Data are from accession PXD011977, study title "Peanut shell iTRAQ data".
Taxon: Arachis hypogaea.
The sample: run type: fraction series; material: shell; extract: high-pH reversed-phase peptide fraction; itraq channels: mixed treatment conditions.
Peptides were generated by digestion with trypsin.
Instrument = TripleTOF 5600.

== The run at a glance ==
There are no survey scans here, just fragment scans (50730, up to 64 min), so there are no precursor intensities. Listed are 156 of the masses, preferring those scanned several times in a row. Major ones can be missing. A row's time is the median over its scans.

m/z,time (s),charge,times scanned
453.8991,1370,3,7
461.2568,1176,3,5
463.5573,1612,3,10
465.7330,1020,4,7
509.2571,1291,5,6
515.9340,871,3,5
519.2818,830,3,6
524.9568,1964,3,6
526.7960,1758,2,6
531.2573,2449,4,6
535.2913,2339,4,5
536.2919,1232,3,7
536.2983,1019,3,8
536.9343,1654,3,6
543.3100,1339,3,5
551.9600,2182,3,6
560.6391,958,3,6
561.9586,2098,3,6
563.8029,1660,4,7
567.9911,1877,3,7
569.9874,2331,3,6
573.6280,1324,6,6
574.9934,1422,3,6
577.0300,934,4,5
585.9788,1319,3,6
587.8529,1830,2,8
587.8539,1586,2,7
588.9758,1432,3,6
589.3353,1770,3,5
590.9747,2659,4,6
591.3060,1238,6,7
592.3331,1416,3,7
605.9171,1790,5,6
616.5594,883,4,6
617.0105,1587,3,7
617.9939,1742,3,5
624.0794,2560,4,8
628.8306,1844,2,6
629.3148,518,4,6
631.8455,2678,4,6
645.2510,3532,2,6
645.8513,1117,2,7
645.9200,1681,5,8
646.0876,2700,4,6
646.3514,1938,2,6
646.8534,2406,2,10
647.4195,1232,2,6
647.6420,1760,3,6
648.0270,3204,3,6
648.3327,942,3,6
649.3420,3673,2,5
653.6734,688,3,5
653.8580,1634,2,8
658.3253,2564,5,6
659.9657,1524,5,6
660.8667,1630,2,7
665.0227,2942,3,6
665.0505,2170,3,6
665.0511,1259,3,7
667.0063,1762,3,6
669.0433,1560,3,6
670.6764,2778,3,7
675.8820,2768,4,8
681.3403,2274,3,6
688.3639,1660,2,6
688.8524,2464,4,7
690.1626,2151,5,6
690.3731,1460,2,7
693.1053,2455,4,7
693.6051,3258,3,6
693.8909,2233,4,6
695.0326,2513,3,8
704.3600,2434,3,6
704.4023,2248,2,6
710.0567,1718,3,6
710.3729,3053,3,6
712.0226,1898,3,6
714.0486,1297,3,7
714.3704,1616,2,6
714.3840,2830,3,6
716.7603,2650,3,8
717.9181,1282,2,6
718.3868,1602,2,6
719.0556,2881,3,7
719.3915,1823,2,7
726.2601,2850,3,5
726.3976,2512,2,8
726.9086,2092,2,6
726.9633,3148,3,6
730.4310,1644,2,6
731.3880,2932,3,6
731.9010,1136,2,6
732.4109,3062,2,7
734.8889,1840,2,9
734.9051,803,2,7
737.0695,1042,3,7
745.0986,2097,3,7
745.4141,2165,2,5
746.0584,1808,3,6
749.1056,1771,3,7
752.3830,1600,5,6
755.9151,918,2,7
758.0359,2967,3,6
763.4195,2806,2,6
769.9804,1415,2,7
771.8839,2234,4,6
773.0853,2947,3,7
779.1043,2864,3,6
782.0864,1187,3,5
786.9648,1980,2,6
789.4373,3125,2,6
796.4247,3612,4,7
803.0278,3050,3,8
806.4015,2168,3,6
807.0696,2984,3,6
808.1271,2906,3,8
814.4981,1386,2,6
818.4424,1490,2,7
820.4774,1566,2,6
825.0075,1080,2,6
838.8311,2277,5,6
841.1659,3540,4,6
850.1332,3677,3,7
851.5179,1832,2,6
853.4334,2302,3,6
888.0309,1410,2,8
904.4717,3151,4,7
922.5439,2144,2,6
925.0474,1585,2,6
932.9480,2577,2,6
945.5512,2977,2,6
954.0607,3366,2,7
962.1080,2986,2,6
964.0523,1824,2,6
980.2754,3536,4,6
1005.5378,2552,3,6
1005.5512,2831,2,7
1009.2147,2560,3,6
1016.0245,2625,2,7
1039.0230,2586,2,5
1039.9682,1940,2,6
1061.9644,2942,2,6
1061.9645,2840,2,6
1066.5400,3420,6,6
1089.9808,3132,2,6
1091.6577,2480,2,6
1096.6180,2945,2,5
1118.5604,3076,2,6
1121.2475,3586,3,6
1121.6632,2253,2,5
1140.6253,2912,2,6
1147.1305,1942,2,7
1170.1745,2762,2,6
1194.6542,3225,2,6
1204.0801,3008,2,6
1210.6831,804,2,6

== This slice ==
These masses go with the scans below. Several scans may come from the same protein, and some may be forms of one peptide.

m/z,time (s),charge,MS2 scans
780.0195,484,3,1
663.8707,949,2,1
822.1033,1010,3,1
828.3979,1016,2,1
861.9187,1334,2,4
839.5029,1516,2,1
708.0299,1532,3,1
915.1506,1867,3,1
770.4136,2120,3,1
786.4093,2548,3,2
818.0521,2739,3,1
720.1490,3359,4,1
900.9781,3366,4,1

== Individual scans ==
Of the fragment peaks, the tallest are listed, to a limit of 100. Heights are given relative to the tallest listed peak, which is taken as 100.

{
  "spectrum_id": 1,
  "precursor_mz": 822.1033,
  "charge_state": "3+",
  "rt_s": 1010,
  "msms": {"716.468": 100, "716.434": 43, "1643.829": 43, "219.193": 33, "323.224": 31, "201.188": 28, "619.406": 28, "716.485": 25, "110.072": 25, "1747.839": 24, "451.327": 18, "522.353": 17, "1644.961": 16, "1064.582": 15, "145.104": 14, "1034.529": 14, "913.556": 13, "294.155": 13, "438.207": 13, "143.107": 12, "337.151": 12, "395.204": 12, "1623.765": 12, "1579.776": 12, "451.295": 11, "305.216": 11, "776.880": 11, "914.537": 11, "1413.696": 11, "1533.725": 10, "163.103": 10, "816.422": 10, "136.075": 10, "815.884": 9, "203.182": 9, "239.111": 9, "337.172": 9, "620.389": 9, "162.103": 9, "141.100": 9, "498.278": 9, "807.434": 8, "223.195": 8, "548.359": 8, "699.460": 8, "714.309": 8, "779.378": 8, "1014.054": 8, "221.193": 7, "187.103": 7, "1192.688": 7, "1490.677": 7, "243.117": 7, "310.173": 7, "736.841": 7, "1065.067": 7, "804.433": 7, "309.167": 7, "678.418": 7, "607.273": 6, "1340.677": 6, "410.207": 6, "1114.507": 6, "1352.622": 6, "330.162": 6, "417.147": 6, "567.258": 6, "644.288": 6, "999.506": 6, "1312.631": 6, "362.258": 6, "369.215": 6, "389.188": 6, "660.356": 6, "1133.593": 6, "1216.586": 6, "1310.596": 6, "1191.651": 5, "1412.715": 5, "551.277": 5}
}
Marked peaks: no assignments
Likeliest peptide: unassigned

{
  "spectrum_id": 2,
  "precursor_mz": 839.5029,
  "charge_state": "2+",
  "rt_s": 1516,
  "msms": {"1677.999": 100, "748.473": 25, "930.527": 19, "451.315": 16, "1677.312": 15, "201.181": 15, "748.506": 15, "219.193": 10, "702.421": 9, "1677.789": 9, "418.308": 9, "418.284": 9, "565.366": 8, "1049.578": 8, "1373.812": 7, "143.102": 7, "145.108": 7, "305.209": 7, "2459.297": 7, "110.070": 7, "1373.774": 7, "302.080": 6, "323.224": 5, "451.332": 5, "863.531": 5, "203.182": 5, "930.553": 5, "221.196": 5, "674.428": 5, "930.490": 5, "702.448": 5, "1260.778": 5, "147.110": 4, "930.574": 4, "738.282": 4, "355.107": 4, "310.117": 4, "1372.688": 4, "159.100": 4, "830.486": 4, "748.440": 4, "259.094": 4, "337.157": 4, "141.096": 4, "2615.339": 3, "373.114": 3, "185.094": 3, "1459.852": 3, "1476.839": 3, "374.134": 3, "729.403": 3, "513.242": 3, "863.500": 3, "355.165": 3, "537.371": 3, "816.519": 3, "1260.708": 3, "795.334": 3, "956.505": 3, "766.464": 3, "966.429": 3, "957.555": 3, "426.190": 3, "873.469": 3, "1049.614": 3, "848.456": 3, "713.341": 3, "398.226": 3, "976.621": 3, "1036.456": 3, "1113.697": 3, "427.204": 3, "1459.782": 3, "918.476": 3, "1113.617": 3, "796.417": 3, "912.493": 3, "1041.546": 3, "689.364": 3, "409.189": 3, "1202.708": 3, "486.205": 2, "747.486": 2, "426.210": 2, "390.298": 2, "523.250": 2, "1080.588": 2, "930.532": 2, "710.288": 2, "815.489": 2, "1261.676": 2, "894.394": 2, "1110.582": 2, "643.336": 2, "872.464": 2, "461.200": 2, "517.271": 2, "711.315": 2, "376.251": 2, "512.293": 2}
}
Marked peaks:
451.315 y1
748.473 y4
863.500 y5
1260.708 y8
565.366 b2
702.421 b3
815.489 b4
930.532 b5
390.298 a1
537.371 a2
674.428 a3
830.486 parent-18^2+
1677.999 parent
110.070 imm(H)
305.209 tag ion
Likeliest peptide: [iTRAQ8plex]-LFHIDPSIK[iTRAQ8plex]
Reliability: very likely
Protein: Protein disulfide-isomerase (Ahy_B08g094091, A0A444Y833)

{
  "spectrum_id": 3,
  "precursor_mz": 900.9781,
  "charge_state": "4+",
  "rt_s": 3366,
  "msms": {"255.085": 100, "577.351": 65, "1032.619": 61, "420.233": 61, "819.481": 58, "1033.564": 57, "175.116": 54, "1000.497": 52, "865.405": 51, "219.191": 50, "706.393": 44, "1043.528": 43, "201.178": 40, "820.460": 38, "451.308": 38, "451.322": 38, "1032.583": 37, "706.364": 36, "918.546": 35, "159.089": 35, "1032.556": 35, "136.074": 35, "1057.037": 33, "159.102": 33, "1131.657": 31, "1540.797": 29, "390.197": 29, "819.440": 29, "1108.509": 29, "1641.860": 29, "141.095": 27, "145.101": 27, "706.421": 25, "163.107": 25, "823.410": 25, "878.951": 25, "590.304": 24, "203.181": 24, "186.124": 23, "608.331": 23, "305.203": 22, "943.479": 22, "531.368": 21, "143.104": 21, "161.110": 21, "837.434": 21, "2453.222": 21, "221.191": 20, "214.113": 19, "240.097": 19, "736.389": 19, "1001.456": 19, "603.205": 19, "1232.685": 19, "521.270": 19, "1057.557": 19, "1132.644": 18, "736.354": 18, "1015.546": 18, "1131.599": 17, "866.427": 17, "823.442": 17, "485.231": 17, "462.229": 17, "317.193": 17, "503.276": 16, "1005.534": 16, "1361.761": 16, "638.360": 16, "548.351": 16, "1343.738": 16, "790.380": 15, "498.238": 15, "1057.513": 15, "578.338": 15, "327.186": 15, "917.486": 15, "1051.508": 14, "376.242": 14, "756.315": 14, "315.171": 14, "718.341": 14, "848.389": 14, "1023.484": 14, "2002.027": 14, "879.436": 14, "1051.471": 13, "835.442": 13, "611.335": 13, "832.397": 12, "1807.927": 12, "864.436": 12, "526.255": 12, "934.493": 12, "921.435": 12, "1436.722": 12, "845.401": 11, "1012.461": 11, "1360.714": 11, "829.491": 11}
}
Marked peaks:
175.116 y1
317.193 y3
159.102 y3^2+
577.351 y5
706.393 y6
819.481 y7
918.546 y8
1032.583 y9
1131.657 y10
1232.685 y11
420.233 b1
608.331 b3
736.389 b4
865.405 b5
1051.508 b6
1108.509 b7
1540.797 b8
1641.860 b9
878.951 b10^2+
943.479 b11^2+
1000.497 b12^2+
1057.037 b13^2+
1015.546 y9-17
1343.738 y12-17
503.276 b2-18
590.304 b3-18
848.389 b5-17
2453.222 b16-17
159.089 imm(W)
Likeliest peptide: [iTRAQ8plex]-DTSQEWGK[iTRAQ8plex]TDENIQQTVNVIEFLAAR
Reliability: near certain
Protein: Uncharacterized protein (Ahy_A07g035610, A0A445CE79)

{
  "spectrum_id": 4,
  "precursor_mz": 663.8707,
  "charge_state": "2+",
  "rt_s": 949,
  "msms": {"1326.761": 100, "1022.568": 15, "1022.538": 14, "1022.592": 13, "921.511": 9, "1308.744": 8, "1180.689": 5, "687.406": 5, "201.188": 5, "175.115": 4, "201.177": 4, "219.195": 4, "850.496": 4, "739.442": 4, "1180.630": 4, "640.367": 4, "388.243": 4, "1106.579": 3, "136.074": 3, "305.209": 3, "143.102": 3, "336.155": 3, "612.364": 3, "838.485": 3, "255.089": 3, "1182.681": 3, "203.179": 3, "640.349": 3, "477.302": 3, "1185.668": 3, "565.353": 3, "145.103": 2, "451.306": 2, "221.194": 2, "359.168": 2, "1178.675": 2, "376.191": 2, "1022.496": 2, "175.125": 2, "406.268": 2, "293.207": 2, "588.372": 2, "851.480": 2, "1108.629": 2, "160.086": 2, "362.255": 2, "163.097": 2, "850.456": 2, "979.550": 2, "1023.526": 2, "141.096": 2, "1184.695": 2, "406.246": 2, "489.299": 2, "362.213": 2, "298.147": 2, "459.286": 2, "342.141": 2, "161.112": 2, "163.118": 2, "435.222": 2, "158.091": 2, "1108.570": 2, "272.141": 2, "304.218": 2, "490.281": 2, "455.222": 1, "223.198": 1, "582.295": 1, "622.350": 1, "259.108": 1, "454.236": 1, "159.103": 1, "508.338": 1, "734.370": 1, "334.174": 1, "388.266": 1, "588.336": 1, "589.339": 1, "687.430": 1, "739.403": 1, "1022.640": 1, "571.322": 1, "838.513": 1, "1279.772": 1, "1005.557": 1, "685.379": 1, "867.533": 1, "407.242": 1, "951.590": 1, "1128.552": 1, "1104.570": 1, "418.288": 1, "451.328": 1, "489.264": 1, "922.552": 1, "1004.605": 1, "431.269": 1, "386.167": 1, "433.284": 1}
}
Marked peaks:
376.191 y3
588.336 y5
687.406 y6
921.511 y8
406.268 b1
477.302 b2
640.367 b3
739.442 b4
838.485 b5
951.590 b6
158.091 y1-17
359.168 y3-17
571.322 y5-17
459.286 b2-18
622.350 b3-18
612.364 a3
136.074 imm(Y)
Likeliest peptide: [iTRAQ8plex]-TAYVVLSNR
Reliability: very likely
Protein: Uncharacterized protein (Ahy_A07g035610, A0A445CE79)

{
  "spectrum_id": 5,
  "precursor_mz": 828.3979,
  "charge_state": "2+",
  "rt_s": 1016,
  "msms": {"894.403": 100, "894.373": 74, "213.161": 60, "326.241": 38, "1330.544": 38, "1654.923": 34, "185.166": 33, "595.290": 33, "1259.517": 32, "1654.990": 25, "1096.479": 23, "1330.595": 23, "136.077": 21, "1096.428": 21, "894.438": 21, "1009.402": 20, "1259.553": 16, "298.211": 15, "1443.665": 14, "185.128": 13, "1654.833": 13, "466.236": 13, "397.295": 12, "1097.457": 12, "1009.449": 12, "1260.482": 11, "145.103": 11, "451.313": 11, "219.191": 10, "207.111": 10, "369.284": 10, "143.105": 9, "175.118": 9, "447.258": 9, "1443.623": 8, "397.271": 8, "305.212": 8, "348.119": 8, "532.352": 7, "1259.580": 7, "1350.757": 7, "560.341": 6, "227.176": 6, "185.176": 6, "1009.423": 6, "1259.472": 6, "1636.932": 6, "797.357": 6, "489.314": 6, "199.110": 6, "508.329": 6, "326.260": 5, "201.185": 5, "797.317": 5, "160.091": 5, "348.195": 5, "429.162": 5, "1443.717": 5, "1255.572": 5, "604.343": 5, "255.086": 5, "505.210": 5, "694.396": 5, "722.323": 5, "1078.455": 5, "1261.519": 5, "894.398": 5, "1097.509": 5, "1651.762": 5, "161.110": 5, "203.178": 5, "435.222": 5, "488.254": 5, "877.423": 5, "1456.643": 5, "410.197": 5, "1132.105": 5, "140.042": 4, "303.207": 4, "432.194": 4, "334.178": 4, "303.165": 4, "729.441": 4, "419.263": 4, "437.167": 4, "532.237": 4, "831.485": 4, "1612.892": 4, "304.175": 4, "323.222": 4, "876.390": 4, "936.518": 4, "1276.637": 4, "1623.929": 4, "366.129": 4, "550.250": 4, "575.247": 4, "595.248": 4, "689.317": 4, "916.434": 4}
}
Marked peaks:
175.118 y1
466.236 y3
595.290 y4
797.357 y6
894.398 y7
1009.423 y8
505.210 y8^2+
1259.517 y10
1330.544 y11
1443.623 y12
722.323 y12^2+
213.161 b2
326.241 b3
560.341 b5
876.390 y7-18
1078.455 y9-18
185.166 a2
298.211 internal ILA
348.119 internal YSD-18
366.129 internal YSD
429.162 internal PSDE
435.222 internal LAYS
437.167 internal AYSD
136.077 imm(Y)
Likeliest peptide: VILAYSDPSDEYQR
Reliability: near certain
Protein: Ricin B lectin domain-containing protein (Ahy_B06g084328, A0A444YRM3)

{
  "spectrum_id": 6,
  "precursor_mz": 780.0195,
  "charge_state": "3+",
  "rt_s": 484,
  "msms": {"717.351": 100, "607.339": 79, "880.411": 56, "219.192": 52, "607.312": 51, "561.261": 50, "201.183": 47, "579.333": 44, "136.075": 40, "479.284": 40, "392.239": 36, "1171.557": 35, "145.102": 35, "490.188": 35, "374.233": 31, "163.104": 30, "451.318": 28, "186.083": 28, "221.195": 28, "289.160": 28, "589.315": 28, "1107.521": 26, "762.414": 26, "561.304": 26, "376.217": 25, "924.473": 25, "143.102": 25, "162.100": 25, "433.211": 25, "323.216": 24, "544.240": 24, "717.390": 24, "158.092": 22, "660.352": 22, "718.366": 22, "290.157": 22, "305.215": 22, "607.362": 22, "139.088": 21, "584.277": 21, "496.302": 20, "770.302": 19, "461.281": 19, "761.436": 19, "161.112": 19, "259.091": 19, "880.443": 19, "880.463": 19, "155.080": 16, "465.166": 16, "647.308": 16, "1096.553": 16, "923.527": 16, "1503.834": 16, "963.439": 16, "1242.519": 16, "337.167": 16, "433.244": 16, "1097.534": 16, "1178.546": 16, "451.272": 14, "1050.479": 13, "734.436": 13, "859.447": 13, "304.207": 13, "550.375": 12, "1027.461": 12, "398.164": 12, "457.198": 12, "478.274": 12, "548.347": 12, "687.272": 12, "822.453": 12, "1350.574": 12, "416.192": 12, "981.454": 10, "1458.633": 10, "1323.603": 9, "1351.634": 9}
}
Marked peaks:
289.160 y3
433.211 y5
660.352 y7
717.351 y8
880.443 y9
1027.461 y10
392.239 b1
479.284 b2
607.339 b3
924.473 b6
1458.633 b12
158.092 y1-17
416.192 y5-17
544.240 y6-17
1107.521 y12-64
1178.546 y13-64
589.315 b3-18
579.333 a3
136.075 imm(Y)
Likeliest peptide: [iTRAQ8plex]-SSQPGYGDAGSM[Oxidation]YGVQGSGGR
Reliability: near certain
Protein: RRM domain-containing protein (Ahy_A05g021808, A0A445CYI9)

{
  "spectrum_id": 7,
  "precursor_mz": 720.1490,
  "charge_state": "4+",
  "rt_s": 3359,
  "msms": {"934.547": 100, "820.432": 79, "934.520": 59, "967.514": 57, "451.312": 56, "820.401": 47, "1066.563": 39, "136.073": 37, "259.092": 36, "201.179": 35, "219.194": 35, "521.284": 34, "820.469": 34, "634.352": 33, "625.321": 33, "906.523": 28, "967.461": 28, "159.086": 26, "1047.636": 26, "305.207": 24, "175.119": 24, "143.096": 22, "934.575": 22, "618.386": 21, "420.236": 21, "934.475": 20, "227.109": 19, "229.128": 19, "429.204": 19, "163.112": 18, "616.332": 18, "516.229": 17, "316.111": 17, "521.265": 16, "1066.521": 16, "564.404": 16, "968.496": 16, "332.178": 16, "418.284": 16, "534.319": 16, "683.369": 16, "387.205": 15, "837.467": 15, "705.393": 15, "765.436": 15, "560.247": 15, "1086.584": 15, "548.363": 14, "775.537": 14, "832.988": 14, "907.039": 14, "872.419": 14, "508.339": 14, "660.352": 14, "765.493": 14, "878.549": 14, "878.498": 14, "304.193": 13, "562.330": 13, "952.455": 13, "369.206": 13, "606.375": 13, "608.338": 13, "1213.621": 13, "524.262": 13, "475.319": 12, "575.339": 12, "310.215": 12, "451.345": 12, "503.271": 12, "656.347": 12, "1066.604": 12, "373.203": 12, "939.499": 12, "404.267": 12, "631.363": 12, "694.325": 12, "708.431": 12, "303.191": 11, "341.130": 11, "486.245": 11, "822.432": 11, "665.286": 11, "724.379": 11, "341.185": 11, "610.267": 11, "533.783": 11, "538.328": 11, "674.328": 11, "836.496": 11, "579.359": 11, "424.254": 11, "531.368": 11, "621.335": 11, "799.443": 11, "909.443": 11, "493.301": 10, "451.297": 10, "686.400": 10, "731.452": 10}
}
Marked peaks:
175.119 y1
625.321 y5
724.379 y6
837.467 y7
934.547 y8
1047.636 y9
832.988 y12^2+
906.523 y13^2+
521.284 b2
705.393 b4
820.432 b5
967.514 b6
1066.563 b7
1213.621 b8
820.469 y7-17
731.452 y10-18^2+
503.271 b2-18
493.301 a2
606.375 a3
939.499 a6
618.386 internal ANK[iTRAQ8plex]
Likeliest peptide: [iTRAQ8plex]-SELADFVFANK[iTRAQ8plex]LPLVTTFTR
Reliability: near certain
Protein: Protein disulfide-isomerase (Ahy_B08g094091, A0A444Y833)

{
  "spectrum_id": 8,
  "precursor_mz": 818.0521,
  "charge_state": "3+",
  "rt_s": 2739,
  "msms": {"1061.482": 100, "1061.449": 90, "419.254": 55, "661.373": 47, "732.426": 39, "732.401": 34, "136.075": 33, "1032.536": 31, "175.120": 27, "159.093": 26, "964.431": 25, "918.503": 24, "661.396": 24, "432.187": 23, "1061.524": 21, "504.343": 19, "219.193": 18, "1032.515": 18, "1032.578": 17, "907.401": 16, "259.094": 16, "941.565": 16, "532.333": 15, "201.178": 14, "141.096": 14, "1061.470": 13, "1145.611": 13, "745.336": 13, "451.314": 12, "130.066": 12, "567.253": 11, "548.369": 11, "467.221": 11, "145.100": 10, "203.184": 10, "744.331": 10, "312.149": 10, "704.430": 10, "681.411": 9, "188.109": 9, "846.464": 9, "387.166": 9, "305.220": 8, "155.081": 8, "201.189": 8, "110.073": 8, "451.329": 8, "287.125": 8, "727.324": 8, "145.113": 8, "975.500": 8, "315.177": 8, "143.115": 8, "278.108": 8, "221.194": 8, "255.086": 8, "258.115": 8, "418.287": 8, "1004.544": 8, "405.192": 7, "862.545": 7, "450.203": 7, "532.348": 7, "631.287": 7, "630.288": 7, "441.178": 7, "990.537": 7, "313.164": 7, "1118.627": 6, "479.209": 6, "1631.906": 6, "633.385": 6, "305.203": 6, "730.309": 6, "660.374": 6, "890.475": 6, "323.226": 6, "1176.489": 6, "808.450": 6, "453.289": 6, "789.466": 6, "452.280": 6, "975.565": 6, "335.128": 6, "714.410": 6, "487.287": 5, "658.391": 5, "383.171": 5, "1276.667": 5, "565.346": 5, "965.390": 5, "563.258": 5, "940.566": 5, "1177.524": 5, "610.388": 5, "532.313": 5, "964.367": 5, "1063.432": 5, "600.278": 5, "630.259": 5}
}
Marked peaks:
175.120 y1
467.221 y3
630.288 y4
744.331 y5
907.401 y6
964.431 y7
1061.470 y8
1176.489 y9
419.254 b1
532.333 b2
661.373 b3
732.426 b4
918.503 b5
1032.536 b7
1145.611 b8
1276.667 b9
450.203 y3-17
730.309 y12-18^2+
714.410 b4-18
504.343 a2
633.385 a3
1004.544 a7
387.166 internal EAW
432.187 internal PGYN
441.178 internal YNY
136.075 imm(Y)
159.093 imm(W)
Likeliest peptide: [iTRAQ8plex]-NLEAWGGLMDPGYNYYER
Reliability: near certain
Protein: PLAT domain-containing protein (Ahy_A10g050261, A0A445B8Z9)

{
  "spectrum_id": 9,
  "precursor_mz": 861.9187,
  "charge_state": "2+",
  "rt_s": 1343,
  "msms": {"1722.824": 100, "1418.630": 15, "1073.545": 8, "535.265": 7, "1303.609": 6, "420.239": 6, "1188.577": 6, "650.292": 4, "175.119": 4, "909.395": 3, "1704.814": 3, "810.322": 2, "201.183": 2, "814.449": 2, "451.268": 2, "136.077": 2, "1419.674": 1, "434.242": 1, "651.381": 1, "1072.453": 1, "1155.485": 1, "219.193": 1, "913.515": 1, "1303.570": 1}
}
Marked peaks:
175.119 y1
451.268 y3
651.381 y5
814.449 y6
913.515 y7
1073.545 y8
1188.577 y9
1303.609 y10
420.239 b1
535.265 b2
650.292 b3
810.322 b4
909.395 b5
1072.453 b6
434.242 y3-17
1155.485 b7-18
1722.824 parent
136.077 imm(Y)
Likeliest peptide: [iTRAQ8plex]-DDDC[Carbamidomethyl]VYTVYIR
Reliability: near certain
Protein: PLAT domain-containing protein (Ahy_A10g050261, A0A445B8Z9)

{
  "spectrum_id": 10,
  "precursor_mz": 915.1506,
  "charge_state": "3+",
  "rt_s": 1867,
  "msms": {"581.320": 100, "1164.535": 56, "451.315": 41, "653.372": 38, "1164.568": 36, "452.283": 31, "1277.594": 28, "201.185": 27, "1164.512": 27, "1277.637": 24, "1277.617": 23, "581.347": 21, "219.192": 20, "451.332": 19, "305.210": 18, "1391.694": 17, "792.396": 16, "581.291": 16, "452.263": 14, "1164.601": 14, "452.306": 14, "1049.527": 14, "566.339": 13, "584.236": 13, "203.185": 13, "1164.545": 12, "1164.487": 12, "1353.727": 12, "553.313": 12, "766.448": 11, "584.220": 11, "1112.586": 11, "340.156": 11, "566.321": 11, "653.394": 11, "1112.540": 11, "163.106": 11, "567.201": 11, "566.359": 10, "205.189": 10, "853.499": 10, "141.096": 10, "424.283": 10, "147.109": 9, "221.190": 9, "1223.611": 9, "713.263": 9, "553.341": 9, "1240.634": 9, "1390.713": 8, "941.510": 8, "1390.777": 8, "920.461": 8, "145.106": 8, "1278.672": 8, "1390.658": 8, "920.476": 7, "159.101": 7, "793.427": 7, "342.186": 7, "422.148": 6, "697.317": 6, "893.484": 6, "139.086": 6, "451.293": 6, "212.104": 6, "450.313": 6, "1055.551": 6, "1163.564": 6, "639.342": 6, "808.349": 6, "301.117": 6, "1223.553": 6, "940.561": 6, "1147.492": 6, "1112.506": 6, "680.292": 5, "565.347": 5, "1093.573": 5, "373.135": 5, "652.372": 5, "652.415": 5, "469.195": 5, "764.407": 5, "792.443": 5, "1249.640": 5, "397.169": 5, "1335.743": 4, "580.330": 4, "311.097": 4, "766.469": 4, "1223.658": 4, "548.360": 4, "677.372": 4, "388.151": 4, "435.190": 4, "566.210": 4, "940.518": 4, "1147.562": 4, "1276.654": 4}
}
Marked peaks: no assignments
Likeliest peptide: unidentified

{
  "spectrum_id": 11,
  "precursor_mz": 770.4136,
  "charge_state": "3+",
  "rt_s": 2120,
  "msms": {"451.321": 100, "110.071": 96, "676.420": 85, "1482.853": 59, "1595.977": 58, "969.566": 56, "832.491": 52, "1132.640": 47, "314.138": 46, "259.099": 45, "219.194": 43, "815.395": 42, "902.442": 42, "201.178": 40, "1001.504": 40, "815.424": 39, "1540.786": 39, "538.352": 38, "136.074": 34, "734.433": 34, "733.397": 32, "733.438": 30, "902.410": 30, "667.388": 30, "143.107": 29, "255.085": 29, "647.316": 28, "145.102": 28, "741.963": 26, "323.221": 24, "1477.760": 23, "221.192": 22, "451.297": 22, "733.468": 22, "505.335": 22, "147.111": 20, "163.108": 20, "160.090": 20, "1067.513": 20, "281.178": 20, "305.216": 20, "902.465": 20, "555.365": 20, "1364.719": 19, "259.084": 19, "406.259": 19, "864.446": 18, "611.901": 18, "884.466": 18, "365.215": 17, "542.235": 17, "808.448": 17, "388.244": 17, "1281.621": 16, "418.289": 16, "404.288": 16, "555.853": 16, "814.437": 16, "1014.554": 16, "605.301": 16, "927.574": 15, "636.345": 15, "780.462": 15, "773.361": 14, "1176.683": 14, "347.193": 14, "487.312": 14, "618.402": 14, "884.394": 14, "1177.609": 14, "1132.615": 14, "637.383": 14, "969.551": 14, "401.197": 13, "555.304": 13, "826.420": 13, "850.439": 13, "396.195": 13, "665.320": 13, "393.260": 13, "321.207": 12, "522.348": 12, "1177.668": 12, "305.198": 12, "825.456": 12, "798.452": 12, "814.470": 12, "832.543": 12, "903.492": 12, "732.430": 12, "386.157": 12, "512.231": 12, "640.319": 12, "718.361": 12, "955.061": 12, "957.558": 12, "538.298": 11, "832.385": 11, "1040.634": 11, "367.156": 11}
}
Marked peaks:
451.321 y1
538.352 y2
667.388 y3
814.470 y4
1477.760 y9
406.259 b1
505.335 b2
618.402 b3
733.438 b4
969.566 b6
1132.640 b7
487.312 b2-18
1364.719 b9-18
110.071 imm(H)
136.074 imm(Y)
Likeliest peptide: [iTRAQ8plex]-TVIDVHYYSLFESK[iTRAQ8plex]
Reliability: near certain
Protein: Uncharacterized protein (Ahy_A07g035610, A0A445CE79)

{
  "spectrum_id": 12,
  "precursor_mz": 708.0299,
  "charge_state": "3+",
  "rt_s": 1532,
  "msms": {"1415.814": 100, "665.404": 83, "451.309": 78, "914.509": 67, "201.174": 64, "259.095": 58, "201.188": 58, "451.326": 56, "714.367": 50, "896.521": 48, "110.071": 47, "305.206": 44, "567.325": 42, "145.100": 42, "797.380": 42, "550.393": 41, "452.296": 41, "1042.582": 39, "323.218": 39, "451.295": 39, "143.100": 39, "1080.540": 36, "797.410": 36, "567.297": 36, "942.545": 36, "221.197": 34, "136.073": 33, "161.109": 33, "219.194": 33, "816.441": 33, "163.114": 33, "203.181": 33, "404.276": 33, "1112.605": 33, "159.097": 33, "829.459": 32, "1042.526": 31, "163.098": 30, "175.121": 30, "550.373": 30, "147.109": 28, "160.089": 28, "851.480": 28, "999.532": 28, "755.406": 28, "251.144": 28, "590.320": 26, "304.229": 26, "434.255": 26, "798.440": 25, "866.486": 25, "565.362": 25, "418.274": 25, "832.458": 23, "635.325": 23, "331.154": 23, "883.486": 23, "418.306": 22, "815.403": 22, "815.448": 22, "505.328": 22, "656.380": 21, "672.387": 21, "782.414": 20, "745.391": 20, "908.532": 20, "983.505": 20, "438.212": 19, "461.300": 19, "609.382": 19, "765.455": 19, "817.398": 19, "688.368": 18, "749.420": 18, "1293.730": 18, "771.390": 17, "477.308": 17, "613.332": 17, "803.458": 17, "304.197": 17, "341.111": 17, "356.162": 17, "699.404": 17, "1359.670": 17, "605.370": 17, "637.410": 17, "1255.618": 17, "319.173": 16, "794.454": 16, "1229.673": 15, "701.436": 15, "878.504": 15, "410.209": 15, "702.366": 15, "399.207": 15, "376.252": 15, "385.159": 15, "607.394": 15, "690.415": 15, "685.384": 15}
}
Marked peaks:
451.326 y1
550.393 y2
665.404 y3
794.454 y4
851.480 y5
1080.540 y7
567.297 b2
714.367 b3
914.509 b5
797.410 b4-18
702.366 parent-17^3+
Likeliest peptide: [iTRAQ8plex]-FDFTVQNDGEDVK[iTRAQ8plex]
Reliability: near certain
Protein: FAS1 domain-containing protein (Ahy_B07g088926, A0A444YFZ4)

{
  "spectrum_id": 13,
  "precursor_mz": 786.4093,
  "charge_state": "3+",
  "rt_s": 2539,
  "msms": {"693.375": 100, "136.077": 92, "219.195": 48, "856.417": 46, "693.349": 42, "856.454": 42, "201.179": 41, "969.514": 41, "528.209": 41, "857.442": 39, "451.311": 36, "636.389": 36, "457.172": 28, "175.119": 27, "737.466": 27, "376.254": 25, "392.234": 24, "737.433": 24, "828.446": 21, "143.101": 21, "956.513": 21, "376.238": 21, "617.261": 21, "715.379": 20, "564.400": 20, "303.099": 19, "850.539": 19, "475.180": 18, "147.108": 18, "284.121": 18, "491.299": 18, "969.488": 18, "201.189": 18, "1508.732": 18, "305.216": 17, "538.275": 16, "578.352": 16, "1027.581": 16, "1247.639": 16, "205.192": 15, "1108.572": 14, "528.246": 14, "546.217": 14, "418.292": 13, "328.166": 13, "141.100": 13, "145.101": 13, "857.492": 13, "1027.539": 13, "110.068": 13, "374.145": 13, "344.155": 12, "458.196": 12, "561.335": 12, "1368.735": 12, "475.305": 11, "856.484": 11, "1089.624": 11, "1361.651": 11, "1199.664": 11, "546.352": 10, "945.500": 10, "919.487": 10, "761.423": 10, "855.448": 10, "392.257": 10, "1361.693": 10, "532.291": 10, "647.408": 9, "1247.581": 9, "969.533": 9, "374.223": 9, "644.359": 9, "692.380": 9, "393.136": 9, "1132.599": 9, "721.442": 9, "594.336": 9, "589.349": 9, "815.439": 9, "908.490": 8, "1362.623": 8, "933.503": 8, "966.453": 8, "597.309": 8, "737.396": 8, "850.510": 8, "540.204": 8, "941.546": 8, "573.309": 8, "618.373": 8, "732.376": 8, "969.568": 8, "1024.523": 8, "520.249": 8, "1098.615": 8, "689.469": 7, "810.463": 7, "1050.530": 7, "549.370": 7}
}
Marked peaks: no assignments
Likeliest peptide: unidentified

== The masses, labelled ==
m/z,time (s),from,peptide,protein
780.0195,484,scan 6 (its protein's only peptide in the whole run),[iTRAQ8plex]-SSQPGYGDAGSM[Oxidation]YGVQGSGGR,RRM domain-containing protein (A0A445CYI9) (rests on one peptide)
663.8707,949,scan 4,[iTRAQ8plex]-TAYVVLSNR,Uncharacterized protein (A0A445CE79)
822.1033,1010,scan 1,unlabelled,-
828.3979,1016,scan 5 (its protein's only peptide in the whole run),VILAYSDPSDEYQR,Ricin B lectin domain-containing protein (A0A444YRM3) (rests on one peptide)
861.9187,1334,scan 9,[iTRAQ8plex]-DDDC[Carbamidomethyl]VYTVYIR,PLAT domain-containing protein (A0A445B8Z9)
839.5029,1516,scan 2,[iTRAQ8plex]-LFHIDPSIK[iTRAQ8plex],Protein disulfide-isomerase (A0A444Y833)
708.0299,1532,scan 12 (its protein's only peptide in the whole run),[iTRAQ8plex]-FDFTVQNDGEDVK[iTRAQ8plex],FAS1 domain-containing protein (A0A444YFZ4) (rests on one peptide)
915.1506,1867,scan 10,unlabelled,-
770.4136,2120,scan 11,[iTRAQ8plex]-TVIDVHYYSLFESK[iTRAQ8plex],Uncharacterized protein (A0A445CE79)
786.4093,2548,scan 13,unlabelled,-
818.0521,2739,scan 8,[iTRAQ8plex]-NLEAWGGLMDPGYNYYER,PLAT domain-containing protein (A0A445B8Z9)
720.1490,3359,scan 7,[iTRAQ8plex]-SELADFVFANK[iTRAQ8plex]LPLVTTFTR,Protein disulfide-isomerase (A0A444Y833)
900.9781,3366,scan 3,[iTRAQ8plex]-DTSQEWGK[iTRAQ8plex]TDENIQQTVNVIEFLAAR,Uncharacterized protein (A0A445CE79)

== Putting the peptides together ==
- Scans 2 and 7: 2 peptides of Protein disulfide-isomerase (Ahy_B08g094091, A0A444Y833). These scans cover residues 263-271 and 295-314 of its 586 residues.
- Scans 3, 4 and 11: 3 peptides of Uncharacterized protein (Ahy_A07g035610, A0A445CE79). These scans cover residues 303-328, 371-379 and 398-411 of its 505 residues.
- Scans 8 and 9: 2 peptides of PLAT domain-containing protein (Ahy_A10g050261, A0A445B8Z9). These scans cover residues 39-49 and 78-95 of its 204 residues.